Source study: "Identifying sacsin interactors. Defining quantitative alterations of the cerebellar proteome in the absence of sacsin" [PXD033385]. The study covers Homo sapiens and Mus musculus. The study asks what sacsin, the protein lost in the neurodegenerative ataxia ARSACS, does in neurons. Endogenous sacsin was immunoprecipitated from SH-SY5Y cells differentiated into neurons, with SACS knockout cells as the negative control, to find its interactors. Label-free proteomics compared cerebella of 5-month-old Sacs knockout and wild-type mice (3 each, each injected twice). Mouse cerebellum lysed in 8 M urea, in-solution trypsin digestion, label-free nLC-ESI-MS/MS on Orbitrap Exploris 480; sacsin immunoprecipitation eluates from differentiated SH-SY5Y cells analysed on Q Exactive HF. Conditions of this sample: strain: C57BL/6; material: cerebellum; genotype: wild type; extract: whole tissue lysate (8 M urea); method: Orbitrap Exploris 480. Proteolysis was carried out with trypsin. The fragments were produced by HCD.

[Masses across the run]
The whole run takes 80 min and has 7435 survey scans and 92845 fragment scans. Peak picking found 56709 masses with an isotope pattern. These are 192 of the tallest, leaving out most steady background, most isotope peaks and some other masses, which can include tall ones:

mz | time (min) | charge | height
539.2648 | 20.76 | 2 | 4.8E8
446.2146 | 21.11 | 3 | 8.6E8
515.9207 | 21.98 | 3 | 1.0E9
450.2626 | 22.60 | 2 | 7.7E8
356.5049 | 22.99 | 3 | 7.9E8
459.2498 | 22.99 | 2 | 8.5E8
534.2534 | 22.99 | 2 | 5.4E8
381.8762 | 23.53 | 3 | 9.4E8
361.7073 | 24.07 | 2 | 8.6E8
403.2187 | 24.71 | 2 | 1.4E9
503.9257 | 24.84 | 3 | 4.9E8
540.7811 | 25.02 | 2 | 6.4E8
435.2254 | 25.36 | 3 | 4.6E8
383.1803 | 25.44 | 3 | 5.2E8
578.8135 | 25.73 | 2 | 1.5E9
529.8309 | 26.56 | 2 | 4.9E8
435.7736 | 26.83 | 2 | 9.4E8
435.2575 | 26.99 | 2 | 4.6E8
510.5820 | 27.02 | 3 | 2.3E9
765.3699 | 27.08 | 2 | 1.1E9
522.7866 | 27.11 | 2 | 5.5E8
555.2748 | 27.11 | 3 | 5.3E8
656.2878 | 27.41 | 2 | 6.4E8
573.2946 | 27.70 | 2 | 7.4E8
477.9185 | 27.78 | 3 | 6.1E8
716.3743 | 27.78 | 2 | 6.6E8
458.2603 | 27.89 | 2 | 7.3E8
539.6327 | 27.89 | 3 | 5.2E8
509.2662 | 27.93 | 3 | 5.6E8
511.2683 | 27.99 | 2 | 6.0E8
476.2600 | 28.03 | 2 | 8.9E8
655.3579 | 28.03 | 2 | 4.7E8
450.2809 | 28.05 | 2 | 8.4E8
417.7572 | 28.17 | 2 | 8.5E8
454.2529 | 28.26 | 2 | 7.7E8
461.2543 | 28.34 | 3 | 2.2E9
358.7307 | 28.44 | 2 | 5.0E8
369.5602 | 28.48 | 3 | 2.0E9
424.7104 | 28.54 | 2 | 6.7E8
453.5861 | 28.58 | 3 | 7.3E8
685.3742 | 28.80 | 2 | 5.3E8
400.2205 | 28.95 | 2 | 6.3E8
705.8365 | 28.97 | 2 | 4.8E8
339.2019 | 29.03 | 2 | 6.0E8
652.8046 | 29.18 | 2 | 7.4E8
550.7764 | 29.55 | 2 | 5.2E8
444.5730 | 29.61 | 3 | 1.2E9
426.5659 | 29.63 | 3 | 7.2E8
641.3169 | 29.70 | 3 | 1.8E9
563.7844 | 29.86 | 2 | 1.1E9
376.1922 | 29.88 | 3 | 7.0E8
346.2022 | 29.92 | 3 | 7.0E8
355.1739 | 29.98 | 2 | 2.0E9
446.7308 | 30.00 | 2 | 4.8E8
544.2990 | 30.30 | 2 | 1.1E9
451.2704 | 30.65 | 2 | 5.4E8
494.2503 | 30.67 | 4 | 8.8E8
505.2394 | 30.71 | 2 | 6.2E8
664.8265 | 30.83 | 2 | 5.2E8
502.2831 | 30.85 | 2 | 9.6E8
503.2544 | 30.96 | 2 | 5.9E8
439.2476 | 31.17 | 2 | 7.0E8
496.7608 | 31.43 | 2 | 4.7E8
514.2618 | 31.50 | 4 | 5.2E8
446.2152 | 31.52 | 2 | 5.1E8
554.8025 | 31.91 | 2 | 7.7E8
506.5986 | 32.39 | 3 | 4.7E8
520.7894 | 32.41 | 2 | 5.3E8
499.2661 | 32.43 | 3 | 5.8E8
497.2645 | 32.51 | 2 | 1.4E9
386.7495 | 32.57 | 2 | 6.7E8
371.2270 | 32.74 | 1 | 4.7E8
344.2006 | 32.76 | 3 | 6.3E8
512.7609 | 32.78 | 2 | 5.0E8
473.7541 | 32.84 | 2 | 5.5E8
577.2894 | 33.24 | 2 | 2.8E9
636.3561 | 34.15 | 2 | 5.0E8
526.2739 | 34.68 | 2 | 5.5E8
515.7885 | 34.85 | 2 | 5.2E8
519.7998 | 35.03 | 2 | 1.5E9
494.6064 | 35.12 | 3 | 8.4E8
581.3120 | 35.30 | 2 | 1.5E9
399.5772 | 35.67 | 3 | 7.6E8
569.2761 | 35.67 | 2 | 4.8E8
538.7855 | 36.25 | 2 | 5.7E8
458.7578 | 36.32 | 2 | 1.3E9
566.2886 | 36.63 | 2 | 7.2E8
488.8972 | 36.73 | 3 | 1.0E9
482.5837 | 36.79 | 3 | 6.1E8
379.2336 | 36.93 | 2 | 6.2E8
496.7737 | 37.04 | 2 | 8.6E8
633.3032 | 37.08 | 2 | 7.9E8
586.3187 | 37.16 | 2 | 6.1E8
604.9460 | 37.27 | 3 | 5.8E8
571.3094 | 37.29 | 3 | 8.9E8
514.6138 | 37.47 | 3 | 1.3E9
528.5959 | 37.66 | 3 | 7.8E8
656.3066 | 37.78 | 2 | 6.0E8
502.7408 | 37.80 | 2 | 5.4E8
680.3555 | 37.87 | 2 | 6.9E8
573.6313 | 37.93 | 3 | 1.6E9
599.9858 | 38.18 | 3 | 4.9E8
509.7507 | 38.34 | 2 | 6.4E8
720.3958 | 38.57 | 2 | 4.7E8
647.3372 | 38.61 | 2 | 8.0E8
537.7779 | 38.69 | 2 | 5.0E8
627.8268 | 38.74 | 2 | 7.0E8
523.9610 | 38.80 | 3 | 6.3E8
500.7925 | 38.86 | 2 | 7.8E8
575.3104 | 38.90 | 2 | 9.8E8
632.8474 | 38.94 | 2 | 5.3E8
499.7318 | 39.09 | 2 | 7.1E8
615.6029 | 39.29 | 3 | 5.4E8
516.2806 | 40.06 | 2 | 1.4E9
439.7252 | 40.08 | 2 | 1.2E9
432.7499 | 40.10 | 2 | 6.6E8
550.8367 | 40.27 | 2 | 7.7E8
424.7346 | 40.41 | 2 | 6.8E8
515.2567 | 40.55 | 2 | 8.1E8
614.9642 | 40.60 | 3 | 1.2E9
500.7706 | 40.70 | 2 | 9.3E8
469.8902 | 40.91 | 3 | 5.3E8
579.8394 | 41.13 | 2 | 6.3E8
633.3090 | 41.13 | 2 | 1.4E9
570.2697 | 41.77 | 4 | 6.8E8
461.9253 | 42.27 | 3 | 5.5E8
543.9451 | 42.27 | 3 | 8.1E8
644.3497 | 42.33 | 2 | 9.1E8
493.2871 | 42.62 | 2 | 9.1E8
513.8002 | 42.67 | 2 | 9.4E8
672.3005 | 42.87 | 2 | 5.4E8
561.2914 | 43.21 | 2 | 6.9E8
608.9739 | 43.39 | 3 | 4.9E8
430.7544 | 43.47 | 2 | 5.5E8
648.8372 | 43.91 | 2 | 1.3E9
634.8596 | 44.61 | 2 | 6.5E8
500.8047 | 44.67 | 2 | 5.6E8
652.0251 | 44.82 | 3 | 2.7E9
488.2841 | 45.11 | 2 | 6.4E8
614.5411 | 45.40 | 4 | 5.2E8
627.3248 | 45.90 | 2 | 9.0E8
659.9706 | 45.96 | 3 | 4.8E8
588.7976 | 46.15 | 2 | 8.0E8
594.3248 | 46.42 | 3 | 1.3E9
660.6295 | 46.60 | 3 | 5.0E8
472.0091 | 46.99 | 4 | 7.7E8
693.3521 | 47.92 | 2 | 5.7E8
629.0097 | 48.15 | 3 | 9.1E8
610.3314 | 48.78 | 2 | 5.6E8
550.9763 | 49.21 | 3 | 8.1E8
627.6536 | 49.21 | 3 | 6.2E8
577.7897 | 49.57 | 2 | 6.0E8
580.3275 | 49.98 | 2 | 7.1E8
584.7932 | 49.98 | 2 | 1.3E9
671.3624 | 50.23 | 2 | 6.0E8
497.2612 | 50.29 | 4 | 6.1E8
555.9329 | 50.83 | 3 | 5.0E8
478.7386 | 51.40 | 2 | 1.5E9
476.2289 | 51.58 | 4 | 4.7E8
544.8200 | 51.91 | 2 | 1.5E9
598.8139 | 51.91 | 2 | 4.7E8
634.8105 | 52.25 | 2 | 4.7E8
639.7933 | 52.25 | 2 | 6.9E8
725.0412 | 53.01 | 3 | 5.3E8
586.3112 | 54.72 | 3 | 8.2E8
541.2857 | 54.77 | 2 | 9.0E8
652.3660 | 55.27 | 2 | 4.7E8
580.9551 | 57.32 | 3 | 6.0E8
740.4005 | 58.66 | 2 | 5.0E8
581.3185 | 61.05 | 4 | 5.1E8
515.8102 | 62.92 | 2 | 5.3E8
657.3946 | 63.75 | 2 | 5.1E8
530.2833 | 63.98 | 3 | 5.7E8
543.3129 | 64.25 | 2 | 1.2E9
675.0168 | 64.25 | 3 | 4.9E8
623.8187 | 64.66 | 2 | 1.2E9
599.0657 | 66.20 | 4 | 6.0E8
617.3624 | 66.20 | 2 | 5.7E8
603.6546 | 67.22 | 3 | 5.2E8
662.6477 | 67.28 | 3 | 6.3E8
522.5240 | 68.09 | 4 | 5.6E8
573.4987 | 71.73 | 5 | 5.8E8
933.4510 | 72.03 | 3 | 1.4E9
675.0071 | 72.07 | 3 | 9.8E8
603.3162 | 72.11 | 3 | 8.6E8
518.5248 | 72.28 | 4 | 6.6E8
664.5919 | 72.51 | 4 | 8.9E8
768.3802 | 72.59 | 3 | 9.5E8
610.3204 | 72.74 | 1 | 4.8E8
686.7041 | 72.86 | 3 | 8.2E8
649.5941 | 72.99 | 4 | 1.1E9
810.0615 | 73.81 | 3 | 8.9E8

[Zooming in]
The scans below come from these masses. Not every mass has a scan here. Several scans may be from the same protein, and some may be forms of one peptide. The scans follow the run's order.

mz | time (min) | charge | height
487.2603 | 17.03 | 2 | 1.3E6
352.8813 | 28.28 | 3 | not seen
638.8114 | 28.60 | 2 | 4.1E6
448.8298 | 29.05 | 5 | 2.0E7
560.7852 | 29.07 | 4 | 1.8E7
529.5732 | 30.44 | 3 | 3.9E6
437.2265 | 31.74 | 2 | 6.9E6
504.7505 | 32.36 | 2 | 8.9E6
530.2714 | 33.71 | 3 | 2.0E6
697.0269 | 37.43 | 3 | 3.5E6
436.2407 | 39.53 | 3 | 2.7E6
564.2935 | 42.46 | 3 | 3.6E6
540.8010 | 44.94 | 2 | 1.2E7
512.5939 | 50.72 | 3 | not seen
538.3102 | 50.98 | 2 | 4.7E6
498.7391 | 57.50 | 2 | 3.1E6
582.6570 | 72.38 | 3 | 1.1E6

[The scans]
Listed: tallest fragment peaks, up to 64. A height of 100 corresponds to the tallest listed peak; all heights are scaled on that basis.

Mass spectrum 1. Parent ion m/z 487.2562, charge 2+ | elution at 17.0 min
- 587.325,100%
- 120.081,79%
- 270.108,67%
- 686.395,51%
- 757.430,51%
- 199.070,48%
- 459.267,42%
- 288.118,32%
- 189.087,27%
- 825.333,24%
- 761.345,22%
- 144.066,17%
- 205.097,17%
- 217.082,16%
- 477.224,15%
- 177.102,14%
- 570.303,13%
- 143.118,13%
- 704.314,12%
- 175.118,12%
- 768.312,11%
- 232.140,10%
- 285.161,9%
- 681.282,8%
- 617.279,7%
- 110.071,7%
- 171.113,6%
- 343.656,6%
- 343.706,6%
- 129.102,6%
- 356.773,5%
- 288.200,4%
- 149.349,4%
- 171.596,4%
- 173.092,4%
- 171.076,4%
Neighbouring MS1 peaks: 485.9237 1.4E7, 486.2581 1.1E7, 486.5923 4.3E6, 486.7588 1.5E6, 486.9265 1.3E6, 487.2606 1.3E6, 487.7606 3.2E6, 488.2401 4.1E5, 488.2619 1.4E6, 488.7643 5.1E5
Identified fragments:
y1	175.118
y2	288.200
y4	459.267
y5	587.325
y6	686.395
y7	757.430
b2	217.082
b3	288.118
y5-NH3	570.303
b2-H2O	199.070
b3-H2O	270.108
a2	189.087
internal AV-CO	143.118
internal AV	171.113
internal TA	173.092
Sequence: DTAVQGNIR (99%)
Protein: Peflin (Pef1, Q8BFY6)

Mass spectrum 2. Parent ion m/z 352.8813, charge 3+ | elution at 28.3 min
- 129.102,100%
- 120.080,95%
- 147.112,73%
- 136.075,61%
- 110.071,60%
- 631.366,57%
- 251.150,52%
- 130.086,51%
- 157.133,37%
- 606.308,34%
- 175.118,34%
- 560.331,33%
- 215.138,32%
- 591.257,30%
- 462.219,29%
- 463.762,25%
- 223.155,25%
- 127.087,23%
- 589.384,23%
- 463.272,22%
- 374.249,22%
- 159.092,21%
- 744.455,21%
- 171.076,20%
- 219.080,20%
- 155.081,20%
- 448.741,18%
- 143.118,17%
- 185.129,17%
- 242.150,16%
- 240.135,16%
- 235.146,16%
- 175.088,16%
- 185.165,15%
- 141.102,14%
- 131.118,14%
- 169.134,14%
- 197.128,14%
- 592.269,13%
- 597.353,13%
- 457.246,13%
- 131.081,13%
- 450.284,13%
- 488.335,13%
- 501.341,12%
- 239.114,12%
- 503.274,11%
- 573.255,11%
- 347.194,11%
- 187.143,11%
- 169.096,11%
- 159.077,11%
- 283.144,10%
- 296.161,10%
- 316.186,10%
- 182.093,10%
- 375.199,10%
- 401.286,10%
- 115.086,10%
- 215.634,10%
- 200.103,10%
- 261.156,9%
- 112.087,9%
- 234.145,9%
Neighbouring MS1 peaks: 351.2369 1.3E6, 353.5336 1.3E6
Identified fragments:
y1	147.112
y3	374.249
y4	560.331
y5	631.366
y5++	316.186
y6	744.455
b2	242.150
y1-H2O	129.102
y1-NH3	130.086
y8-NH3++	463.762
b3-NH3	296.161
imm(R-NH3)	112.087
imm(W)	159.092
Sequence: IQAIAWARK (99%)
Protein: CTP synthase 1 (Ctps1, P70698)

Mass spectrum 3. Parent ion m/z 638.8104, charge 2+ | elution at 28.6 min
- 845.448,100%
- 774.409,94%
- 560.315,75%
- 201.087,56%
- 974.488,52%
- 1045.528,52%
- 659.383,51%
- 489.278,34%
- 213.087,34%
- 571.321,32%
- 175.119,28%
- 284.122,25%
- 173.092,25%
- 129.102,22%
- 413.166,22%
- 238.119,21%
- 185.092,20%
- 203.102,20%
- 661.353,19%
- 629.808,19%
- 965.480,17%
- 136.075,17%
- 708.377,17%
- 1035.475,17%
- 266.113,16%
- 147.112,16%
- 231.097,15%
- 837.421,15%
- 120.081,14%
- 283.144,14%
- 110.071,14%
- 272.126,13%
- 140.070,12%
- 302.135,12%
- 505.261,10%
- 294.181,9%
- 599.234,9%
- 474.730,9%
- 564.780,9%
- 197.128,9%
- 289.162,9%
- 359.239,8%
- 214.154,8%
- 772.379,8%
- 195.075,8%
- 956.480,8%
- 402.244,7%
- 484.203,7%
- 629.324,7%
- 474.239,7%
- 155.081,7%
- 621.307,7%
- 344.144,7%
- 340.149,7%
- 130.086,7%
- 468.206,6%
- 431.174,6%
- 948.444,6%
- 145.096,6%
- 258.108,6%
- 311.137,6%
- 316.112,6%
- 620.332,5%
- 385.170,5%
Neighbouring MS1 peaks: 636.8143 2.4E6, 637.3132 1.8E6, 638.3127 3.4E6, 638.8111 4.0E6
Identified fragments:
y1	175.119
y2	289.162
y3	402.244
y4	489.278
y5	560.315
y6	659.383
y7	774.409
y8	845.448
y9	974.488
y10	1045.528
b2	231.097
b3	302.135
b4	431.174
y9-H2O	956.480
y11-H2O++	564.780
b2-H2O	213.087
b3-H2O	284.122
b4-H2O	413.166
b5-H2O	484.203
b6-H2O	599.234
a2	203.102
internal TA-CO	145.096
internal TA-H2O	155.081
internal TA	173.092
internal AE	201.087
internal AEA	272.126
internal EAD	316.112
Sequence: ETAEADVASLNR isolated at M+1 (90%)

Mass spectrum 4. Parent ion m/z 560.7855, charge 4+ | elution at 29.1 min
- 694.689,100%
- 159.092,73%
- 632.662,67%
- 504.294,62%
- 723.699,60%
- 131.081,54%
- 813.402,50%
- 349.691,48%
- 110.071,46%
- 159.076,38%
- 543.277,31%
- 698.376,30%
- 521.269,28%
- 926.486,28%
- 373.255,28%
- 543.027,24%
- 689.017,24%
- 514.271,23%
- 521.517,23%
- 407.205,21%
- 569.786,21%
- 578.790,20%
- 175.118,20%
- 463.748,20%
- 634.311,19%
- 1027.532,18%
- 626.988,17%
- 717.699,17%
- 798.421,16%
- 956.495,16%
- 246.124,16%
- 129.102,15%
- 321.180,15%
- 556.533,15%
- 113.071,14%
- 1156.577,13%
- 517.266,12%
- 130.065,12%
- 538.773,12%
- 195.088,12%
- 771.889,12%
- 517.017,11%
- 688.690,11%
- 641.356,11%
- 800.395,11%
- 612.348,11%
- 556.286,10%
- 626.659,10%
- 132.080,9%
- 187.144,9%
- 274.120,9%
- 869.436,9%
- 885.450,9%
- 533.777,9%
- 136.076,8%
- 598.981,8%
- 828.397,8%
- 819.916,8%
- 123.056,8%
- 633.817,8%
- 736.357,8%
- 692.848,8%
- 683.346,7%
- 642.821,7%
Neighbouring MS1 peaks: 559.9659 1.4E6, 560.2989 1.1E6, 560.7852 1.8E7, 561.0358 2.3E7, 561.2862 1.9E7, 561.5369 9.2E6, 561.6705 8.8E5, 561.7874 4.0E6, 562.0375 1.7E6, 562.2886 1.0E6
Identified fragments:
y1	175.118
y3	373.255
y4	504.294
y5	641.356
y5++	321.180
y6	698.376
y6++	349.691
y7	813.402
y7++	407.205
y8	926.486
y8++	463.748
y9	1027.532
y9++	514.271
y10	1156.577
y10++	578.790
y11++	642.821
y14++	819.916
y15+++	598.981
y16+++	632.662
y17+++	694.689
y17++++	521.269
y18+++	723.699
y18++++	543.027
b2	159.076
b7	828.397
b8	956.495
b14++	800.395
y10-H2O++	569.786
y11-H2O++	633.817
y11-NH3++	634.311
b9-H2O++	533.777
a2	131.081
parent-H2O++++	556.286
parent-NH3++++	556.533
internal GH	195.088
internal SW-CO	246.124
internal SW	274.120
imm(H)	110.071
imm(W)	159.092
y17++++ iso1	521.517
y18++++ iso1	543.277
Sequence: ASWTRPEKQETLDGHMVVR (99%)
Protein: Neural cell adhesion molecule 1 (Ncam1, A0A0A6YY91)

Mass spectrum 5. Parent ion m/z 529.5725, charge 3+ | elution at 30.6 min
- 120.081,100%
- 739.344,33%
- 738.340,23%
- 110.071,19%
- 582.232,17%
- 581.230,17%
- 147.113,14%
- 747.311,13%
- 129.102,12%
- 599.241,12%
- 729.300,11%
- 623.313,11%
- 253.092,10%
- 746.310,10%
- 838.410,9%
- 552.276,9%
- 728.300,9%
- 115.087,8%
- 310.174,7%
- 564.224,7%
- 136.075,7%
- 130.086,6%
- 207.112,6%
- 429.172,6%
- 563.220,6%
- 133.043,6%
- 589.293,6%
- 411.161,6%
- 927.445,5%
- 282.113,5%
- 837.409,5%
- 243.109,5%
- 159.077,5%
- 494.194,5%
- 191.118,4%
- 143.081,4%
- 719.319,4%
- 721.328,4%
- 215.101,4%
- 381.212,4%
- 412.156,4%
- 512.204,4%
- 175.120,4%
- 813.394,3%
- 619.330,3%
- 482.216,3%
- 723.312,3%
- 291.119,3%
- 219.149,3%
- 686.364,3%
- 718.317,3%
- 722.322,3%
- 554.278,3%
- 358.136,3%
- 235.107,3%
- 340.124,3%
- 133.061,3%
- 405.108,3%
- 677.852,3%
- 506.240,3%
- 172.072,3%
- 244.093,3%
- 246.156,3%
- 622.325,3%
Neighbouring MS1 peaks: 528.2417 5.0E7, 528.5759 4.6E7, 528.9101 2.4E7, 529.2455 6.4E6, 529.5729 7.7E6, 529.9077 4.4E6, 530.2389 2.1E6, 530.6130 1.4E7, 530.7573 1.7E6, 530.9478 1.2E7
Identified fragments:
y1	175.120
y2	246.156
y4	506.240
y5	619.330
y7	813.394
y8	927.445
y12+++	482.216
b2	143.081
y6-NH3	739.344
a2	115.087
imm(H)	110.071
imm(C(cam))	133.043
Sequence: AAC(cam)DEINGHLMEAR (99%)
Protein: Nesprin-1 (Syne1, Q6ZWR6)

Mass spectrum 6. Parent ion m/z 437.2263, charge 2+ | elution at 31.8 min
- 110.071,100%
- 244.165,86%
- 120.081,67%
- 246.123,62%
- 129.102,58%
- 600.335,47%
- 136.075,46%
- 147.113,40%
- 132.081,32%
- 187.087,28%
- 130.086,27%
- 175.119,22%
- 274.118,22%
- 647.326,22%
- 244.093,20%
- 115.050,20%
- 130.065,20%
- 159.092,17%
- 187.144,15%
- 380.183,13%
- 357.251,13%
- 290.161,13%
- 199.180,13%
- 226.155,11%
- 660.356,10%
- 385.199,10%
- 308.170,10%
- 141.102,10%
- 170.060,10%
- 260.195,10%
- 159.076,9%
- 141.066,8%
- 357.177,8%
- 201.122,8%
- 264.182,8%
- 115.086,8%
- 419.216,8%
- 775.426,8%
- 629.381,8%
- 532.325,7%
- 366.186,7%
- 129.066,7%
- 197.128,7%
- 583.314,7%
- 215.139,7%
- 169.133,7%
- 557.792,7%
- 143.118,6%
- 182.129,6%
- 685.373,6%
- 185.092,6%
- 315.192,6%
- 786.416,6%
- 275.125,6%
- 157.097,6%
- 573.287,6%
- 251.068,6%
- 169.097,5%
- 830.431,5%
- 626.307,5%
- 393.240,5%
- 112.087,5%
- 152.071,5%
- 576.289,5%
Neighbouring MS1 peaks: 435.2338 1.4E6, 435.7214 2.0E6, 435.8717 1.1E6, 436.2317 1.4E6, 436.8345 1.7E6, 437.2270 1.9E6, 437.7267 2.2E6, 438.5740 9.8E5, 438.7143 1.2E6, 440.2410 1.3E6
Identified fragments:
y1	147.113
y2	244.165
y3	357.251
y5	600.335
y6	786.416
b2	274.118
y1-H2O	129.102
y1-NH3	130.086
y2-H2O	226.155
y5-NH3	583.314
y6-NH3++	385.199
a2	246.123
internal NEL	357.177
imm(W)	159.092
Sequence: SWNELPK (98%)
Protein: A-kinase anchor protein SPHKAP (Sphkap, Q6NSW3)

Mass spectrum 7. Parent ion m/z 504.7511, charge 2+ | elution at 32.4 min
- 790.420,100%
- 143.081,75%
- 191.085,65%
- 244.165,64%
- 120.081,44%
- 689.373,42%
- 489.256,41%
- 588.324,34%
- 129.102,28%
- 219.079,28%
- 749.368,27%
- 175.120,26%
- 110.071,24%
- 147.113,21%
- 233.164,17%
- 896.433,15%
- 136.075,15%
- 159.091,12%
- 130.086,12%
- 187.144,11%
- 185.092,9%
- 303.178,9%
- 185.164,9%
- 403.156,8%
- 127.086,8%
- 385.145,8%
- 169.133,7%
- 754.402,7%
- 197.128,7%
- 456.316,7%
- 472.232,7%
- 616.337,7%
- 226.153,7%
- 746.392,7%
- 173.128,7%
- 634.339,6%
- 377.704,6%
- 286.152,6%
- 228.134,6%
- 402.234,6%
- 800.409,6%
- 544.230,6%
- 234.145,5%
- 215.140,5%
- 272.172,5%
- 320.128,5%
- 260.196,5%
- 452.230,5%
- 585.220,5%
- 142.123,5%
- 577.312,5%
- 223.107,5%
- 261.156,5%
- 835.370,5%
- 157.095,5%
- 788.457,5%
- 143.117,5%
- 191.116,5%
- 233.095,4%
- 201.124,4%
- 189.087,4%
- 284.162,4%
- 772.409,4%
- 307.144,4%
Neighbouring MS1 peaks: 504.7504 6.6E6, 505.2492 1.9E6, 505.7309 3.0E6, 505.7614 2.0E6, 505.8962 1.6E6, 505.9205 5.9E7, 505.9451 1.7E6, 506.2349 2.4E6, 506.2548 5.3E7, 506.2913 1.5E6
Identified fragments:
y1	175.120
y2	303.178
y3	489.256
y4	588.324
y5	689.373
y6	790.420
b2	219.079
b3	320.128
y2-NH3	286.152
y3-NH3	472.232
y6-H2O	772.409
y7-H2O++	452.230
a2	191.085
imm(W)	159.091
Sequence: SMTTVWQR (99%)
Protein: Nesprin-1 (Syne1, Q6ZWR6)

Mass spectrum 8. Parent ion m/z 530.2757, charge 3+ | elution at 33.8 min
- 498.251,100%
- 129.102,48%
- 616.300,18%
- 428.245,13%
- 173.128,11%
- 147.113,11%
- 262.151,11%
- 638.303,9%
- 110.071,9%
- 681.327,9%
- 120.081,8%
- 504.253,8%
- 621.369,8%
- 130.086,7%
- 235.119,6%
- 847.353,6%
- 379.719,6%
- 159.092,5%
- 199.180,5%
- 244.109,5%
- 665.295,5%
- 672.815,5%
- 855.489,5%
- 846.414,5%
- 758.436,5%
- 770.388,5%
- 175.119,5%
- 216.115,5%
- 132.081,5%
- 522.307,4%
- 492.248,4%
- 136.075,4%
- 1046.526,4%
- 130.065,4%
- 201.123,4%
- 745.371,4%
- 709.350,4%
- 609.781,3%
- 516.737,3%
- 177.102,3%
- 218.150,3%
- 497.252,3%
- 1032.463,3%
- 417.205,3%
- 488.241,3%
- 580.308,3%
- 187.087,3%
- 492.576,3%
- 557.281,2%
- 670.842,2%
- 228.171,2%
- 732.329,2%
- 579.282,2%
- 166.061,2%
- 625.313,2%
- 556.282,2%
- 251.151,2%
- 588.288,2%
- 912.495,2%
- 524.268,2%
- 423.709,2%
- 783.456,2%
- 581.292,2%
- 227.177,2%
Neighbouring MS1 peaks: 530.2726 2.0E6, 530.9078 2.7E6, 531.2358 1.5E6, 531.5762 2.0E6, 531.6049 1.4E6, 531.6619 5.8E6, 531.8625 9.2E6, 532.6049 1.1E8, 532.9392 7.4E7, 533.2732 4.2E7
Identified fragments:
y1	147.113
y2	218.150
y5	581.292
y6	709.350
y7	846.414
y7++	423.709
y9	1046.526
y10++	588.288
y11++	681.327
y12++	745.371
y12+++	497.252
b2	228.171
y1-H2O	129.102
y1-NH3	130.086
y2-NH3	201.123
y10-H2O++	579.282
y11-NH3++	672.815
parent-H2O+++	524.268
imm(H)	110.071
imm(F)	120.081
imm(W)	159.092
Sequence: VKWESLHQEFSAK (99%)
Protein: Nesprin-1 (Syne1, Q6ZWR6)

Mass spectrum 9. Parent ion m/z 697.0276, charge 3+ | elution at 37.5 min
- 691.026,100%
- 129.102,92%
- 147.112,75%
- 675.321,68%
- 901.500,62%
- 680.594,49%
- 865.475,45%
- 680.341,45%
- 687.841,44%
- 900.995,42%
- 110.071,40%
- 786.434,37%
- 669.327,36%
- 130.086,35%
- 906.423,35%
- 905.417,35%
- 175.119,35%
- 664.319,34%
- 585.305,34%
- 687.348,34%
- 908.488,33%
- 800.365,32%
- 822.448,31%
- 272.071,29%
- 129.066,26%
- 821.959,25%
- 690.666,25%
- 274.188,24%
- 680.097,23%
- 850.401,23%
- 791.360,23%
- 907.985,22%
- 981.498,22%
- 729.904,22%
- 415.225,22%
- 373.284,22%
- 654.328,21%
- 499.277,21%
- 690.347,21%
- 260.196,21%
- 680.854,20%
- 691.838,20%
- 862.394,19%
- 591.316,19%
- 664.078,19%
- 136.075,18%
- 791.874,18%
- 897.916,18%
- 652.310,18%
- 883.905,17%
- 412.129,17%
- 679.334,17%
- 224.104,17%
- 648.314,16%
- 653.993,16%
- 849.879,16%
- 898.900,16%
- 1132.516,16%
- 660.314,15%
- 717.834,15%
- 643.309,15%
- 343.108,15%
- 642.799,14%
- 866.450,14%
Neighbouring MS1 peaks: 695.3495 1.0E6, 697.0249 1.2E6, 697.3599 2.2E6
Identified fragments:
y1	147.112
y2	260.196
y3	373.284
y12++	729.904
y13++	786.434
y14++	821.959
y15++	865.475
y16++	900.995
y1-H2O	129.102
y1-NH3	130.086
b2-NH3	272.071
b3-NH3	343.108
b14-H2O++	800.365
b15-NH3++	850.401
parent-H2O+++	691.026
y16++ iso1	901.500
Sequence: QC(cam)ASAIQRQEEQTSVLLK (90%)
Protein: Nesprin-1 (Syne1, Q6ZWR6)

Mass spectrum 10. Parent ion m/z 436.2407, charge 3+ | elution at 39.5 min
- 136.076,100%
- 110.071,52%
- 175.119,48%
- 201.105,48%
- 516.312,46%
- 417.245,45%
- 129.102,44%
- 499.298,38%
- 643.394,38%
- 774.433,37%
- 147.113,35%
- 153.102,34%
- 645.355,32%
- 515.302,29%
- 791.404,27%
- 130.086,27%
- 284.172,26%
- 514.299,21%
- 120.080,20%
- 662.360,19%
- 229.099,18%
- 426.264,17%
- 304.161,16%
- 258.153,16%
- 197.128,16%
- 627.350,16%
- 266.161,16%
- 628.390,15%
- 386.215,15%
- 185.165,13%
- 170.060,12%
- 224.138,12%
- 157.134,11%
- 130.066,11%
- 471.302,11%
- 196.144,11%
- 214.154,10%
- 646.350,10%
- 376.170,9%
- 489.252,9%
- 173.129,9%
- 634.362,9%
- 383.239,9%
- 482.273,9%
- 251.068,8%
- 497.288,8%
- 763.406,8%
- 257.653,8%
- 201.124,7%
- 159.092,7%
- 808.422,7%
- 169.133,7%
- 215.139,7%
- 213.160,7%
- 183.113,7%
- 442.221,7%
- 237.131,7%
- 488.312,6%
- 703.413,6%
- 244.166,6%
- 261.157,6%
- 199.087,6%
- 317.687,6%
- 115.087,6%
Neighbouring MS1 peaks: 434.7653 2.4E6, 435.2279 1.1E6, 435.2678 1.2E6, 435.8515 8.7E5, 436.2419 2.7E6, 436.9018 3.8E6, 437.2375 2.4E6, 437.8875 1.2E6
Identified fragments:
y1	175.119
y2	304.161
y3	417.245
y4	516.312
y5	645.355
y6	808.422
b3	386.215
b4	499.298
b5	662.360
b6	791.404
y5-H2O	627.350
b4-NH3	482.273
a4	471.302
a5	634.362
a6	763.406
imm(Y)	136.076
Sequence: QRTLYEVLER (99%)
Protein: Nesprin-1 (Syne1, Q6ZWR6)

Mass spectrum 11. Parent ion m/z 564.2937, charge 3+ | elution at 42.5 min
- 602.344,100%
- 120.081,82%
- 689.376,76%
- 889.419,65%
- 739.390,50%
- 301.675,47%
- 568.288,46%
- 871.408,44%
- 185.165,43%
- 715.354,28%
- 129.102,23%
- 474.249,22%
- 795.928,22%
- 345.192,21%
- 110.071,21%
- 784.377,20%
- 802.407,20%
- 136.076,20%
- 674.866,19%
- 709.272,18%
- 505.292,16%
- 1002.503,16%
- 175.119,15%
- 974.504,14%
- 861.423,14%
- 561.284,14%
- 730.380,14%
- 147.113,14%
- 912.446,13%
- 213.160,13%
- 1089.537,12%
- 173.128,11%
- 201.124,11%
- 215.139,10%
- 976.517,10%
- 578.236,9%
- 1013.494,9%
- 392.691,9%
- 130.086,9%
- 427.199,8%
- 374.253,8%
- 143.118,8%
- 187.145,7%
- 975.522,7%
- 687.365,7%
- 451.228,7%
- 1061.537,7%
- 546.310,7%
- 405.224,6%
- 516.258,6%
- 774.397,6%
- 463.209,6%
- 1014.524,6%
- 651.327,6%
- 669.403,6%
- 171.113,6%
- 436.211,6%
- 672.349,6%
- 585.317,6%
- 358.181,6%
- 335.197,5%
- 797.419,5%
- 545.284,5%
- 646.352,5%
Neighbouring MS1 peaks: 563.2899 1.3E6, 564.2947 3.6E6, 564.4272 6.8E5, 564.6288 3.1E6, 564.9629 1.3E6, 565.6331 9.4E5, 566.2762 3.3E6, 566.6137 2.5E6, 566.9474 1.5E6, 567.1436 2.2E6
Identified fragments:
y1	147.113
y3	374.253
y4	505.292
y5	602.344
y5++	301.675
y6	689.376
y6++	345.192
y9	976.517
b3	405.224
b4	568.288
b5	715.354
b5++	358.181
b7	889.419
b8	1002.503
b9	1089.537
y1-H2O	129.102
y1-NH3	130.086
y5-NH3	585.317
y6-NH3	672.349
b6-H2O	784.377
b6-H2O++	392.691
b7-H2O	871.408
b7-H2O++	436.211
a5	687.365
a7	861.423
a8	974.504
a9	1061.537
internal SL-CO	173.128
internal SL	201.124
imm(F)	120.081
imm(Y)	136.076
Sequence: RFTYFSSLSPMARK (99%)
Protein: Uncharacterized protein C1orf198 homolog (Q8C3W1) (or a close relative)

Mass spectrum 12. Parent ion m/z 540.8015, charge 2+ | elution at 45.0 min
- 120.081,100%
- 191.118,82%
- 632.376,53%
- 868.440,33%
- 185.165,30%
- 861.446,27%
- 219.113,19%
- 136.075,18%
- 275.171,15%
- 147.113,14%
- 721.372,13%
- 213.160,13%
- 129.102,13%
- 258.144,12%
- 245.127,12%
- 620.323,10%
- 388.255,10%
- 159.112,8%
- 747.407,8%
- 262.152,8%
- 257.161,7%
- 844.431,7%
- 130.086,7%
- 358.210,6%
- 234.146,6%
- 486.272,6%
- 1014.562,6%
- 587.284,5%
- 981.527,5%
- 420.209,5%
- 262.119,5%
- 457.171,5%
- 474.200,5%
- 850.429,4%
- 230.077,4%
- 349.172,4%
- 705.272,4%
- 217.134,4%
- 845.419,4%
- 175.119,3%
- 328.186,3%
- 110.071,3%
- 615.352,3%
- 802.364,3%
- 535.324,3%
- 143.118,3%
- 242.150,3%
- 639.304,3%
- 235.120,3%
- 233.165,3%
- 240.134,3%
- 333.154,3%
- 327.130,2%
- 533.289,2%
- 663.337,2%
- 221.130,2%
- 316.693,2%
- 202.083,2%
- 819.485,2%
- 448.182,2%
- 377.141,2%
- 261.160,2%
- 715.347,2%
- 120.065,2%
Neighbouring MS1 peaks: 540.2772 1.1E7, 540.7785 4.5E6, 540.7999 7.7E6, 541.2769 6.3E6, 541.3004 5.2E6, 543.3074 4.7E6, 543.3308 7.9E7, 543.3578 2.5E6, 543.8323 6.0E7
Identified fragments:
y1	147.113
y2	234.146
y3	349.172
y4	420.209
y5	533.289
y6	620.323
y7	721.372
y8	868.440
y9	981.527
b2	213.160
y1-H2O	129.102
y1-NH3	130.086
y5-H2O++	258.144
y8-H2O	850.429
a2	185.165
imm(F)	120.081
Sequence: VLFTSLADSK (99%)
Protein: Nesprin-1 (Syne1, Q6ZWR6)
Probable co-eluting peptide: AFNDPFIQK [z=2] - b2 219.113, y2 275.171, b3 333.154, y3 388.255, b4 448.182, y4 535.324, y5 632.376, y6 747.407, y7 861.446

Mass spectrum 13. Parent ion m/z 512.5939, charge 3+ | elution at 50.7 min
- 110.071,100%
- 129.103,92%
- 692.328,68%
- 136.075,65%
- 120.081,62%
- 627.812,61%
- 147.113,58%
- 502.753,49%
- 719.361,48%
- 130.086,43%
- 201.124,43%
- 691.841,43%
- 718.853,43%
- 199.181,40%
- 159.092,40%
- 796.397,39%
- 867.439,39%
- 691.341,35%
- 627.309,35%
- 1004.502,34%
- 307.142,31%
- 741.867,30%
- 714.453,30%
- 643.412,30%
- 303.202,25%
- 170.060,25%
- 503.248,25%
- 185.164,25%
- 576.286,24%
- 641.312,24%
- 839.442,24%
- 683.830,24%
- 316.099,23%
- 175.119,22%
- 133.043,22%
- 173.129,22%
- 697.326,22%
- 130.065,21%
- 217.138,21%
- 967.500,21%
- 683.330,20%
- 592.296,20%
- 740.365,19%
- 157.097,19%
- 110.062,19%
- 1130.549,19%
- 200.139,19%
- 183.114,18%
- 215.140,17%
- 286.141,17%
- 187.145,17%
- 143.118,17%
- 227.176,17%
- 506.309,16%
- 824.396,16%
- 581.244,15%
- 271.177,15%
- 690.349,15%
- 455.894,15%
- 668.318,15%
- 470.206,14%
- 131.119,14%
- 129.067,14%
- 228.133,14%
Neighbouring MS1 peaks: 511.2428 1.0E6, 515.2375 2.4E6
Identified fragments:
y1	147.113
y2	307.142
y3	470.206
y5	697.326
y6	796.397
y7	867.439
y8	1004.502
y8++	502.753
y9++	576.286
y11++	690.349
y12++	718.853
b2	157.097
b7	740.365
b8	839.442
y1-NH3	130.086
y4-NH3	581.244
a2	129.103
internal VQ-CO	200.139
internal VQ	228.133
internal GDI	286.141
imm(H)	110.071
imm(F)	120.081
imm(C(cam))	133.043
imm(Y)	136.075
y12++ iso1	719.361
Sequence: VGDIFHAVVQYC(cam)K (99%)
Protein: A-kinase anchor protein SPHKAP (Sphkap, Q6NSW3)

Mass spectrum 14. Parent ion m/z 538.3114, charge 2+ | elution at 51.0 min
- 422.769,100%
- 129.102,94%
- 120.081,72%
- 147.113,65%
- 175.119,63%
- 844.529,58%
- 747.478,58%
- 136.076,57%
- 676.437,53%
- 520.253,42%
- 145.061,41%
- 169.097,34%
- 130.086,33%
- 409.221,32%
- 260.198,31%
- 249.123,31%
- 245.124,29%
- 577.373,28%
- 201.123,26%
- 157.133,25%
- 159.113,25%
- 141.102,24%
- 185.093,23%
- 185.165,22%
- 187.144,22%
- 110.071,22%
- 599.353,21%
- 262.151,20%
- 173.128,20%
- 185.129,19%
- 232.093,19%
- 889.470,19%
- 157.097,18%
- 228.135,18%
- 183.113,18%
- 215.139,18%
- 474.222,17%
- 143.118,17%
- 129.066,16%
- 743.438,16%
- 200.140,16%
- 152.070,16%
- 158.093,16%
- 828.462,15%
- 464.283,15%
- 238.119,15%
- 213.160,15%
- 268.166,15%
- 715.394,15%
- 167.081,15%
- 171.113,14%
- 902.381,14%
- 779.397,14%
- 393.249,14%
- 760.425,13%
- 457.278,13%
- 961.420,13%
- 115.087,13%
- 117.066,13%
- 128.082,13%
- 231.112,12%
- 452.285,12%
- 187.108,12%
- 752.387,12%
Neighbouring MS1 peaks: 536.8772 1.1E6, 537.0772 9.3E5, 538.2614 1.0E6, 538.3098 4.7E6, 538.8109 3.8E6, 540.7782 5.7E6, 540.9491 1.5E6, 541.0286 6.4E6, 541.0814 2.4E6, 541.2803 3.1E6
Identified fragments:
y1	147.113
y3	393.249
y4	464.283
y5	577.373
y6	676.437
y7	747.478
y8	844.529
y8++	422.769
b2	145.061
b3	232.093
y1-H2O	129.102
y1-NH3	130.086
y9-H2O++	457.278
a2	117.066
internal PAV	268.166
internal PAVLA	452.285
internal PAVLAF	599.353
imm(F)	120.081
Sequence: SGSPAVLAFVK (99%)
Protein: Nuclear pore membrane glycoprotein 210 (Nup210, Q9QY81)

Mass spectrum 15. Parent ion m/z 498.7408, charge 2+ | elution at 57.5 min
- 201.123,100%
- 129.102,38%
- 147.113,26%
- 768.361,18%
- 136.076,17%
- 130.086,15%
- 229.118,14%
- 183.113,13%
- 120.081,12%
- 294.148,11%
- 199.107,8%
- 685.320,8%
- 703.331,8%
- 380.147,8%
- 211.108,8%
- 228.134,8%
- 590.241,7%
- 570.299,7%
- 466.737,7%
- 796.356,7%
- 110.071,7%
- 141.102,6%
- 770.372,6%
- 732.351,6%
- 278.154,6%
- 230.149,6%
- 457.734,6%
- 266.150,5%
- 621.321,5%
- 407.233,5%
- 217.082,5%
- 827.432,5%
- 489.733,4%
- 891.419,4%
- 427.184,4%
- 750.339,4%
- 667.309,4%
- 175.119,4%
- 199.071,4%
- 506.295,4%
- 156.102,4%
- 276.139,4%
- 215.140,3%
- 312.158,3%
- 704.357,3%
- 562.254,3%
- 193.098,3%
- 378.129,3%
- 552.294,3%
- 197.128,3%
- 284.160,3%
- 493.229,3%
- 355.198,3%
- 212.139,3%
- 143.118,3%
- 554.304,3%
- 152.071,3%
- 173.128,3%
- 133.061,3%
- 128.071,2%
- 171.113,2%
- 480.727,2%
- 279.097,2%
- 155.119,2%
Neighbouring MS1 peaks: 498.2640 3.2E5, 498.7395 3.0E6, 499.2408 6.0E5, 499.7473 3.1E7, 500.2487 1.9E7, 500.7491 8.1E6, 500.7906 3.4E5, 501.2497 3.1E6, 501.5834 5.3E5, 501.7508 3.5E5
Identified fragments:
y1	147.113
y2	278.154
y5	667.309
y6	768.361
b2	229.118
b4	493.229
y1-H2O	129.102
y1-NH3	130.086
b2-H2O	211.108
b3-H2O	312.158
a2	201.123
parent-H2O++	489.733
internal IT-H2O	197.128
internal IT	215.140
imm(Y)	136.076
Sequence: DITYEPMK (95%)
Protein: BTB/POZ domain-containing protein KCTD19 (Kctd19, Q562E2)

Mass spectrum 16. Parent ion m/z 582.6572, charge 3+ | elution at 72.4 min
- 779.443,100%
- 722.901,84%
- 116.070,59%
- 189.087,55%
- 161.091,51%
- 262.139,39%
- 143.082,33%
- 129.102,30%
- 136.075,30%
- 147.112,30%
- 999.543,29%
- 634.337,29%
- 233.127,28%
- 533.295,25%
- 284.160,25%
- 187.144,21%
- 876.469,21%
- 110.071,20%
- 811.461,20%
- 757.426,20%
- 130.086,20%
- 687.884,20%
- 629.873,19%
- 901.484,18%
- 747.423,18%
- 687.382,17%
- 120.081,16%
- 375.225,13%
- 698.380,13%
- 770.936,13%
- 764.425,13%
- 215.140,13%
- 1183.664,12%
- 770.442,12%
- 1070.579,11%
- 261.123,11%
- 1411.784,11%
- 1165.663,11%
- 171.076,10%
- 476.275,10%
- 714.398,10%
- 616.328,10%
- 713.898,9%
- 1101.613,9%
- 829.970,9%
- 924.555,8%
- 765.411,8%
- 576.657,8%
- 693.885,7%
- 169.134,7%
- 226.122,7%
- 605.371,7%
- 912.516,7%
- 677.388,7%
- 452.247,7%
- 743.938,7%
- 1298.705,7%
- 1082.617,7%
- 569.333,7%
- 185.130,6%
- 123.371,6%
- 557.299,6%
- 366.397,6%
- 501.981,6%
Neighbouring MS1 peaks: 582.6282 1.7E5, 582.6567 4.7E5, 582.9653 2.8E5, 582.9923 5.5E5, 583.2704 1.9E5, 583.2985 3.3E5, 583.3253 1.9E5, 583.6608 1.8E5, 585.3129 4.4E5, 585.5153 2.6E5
Identified fragments:
y1	147.112
y2	262.139
y3	375.225
y4	476.275
y5	533.295
y6	634.337
y7	747.423
y8	876.469
y11++	629.873
y12++	687.382
y13++	722.901
y14++	779.443
y15++	829.970
b2	189.087
b7	757.426
b9	999.543
y1-H2O	129.102
y1-NH3	130.086
y6-H2O	616.328
y13-H2O++	713.898
y13-NH3++	714.398
y14-H2O++	770.442
y14-NH3++	770.936
b2-H2O	171.076
b3-H2O	284.160
a2	161.091
parent-H2O+++	576.657
internal LA	185.130
internal TL-CO	187.144
internal TL	215.140
y12++ iso1	687.884
Sequence: STLADRLLELTGTIDK (99%)
Protein: Translation factor Guf1, mitochondrial (Guf1, Q8C3X4)

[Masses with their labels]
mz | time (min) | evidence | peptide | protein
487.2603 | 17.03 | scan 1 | DTAVQGNIR | Pef1
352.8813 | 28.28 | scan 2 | IQAIAWARK | Ctps1
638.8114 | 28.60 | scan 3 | ETAEADVASLNR isolated at M+1 | -
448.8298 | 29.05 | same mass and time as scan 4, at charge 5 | ASWTRPEKQETLDGHMVVR | Ncam1
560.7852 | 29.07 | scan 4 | ASWTRPEKQETLDGHMVVR | Ncam1
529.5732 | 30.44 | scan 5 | AAC(cam)DEINGHLMEAR | Syne1
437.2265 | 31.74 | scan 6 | SWNELPK | Sphkap
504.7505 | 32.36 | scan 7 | SMTTVWQR | Syne1
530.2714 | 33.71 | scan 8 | VKWESLHQEFSAK | Syne1
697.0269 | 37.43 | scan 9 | QC(cam)ASAIQRQEEQTSVLLK | Syne1
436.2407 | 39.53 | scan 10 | QRTLYEVLER | Syne1
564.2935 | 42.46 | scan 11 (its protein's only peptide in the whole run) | RFTYFSSLSPMARK | Uncharacterized protein C1orf198 homolog (Q8C3W1) (or a close relative) (rests on one peptide)
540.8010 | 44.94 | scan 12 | VLFTSLADSK | Syne1
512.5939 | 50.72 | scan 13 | VGDIFHAVVQYC(cam)K | Sphkap
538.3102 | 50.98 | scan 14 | SGSPAVLAFVK | Nup210
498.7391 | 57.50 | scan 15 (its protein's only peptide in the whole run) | DITYEPMK | Kctd19 (rests on one peptide)
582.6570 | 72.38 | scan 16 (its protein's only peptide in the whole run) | STLADRLLELTGTIDK | Guf1 (rests on one peptide)

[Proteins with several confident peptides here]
- Scans 5, 7, 8, 9, 10 and 12: 6 peptides of Nesprin-1 (Syne1, Q6ZWR6). These scans cover residues 5182-5189, 5964-5973, 6300-6312, 6498-6507, 7140-7153 and 7253-7270 of its 8799 residues.
- Scans 6 and 13: 2 peptides of A-kinase anchor protein SPHKAP (Sphkap, Q6NSW3). These scans cover residues 440-446 and 1655-1667 of its 1687 residues.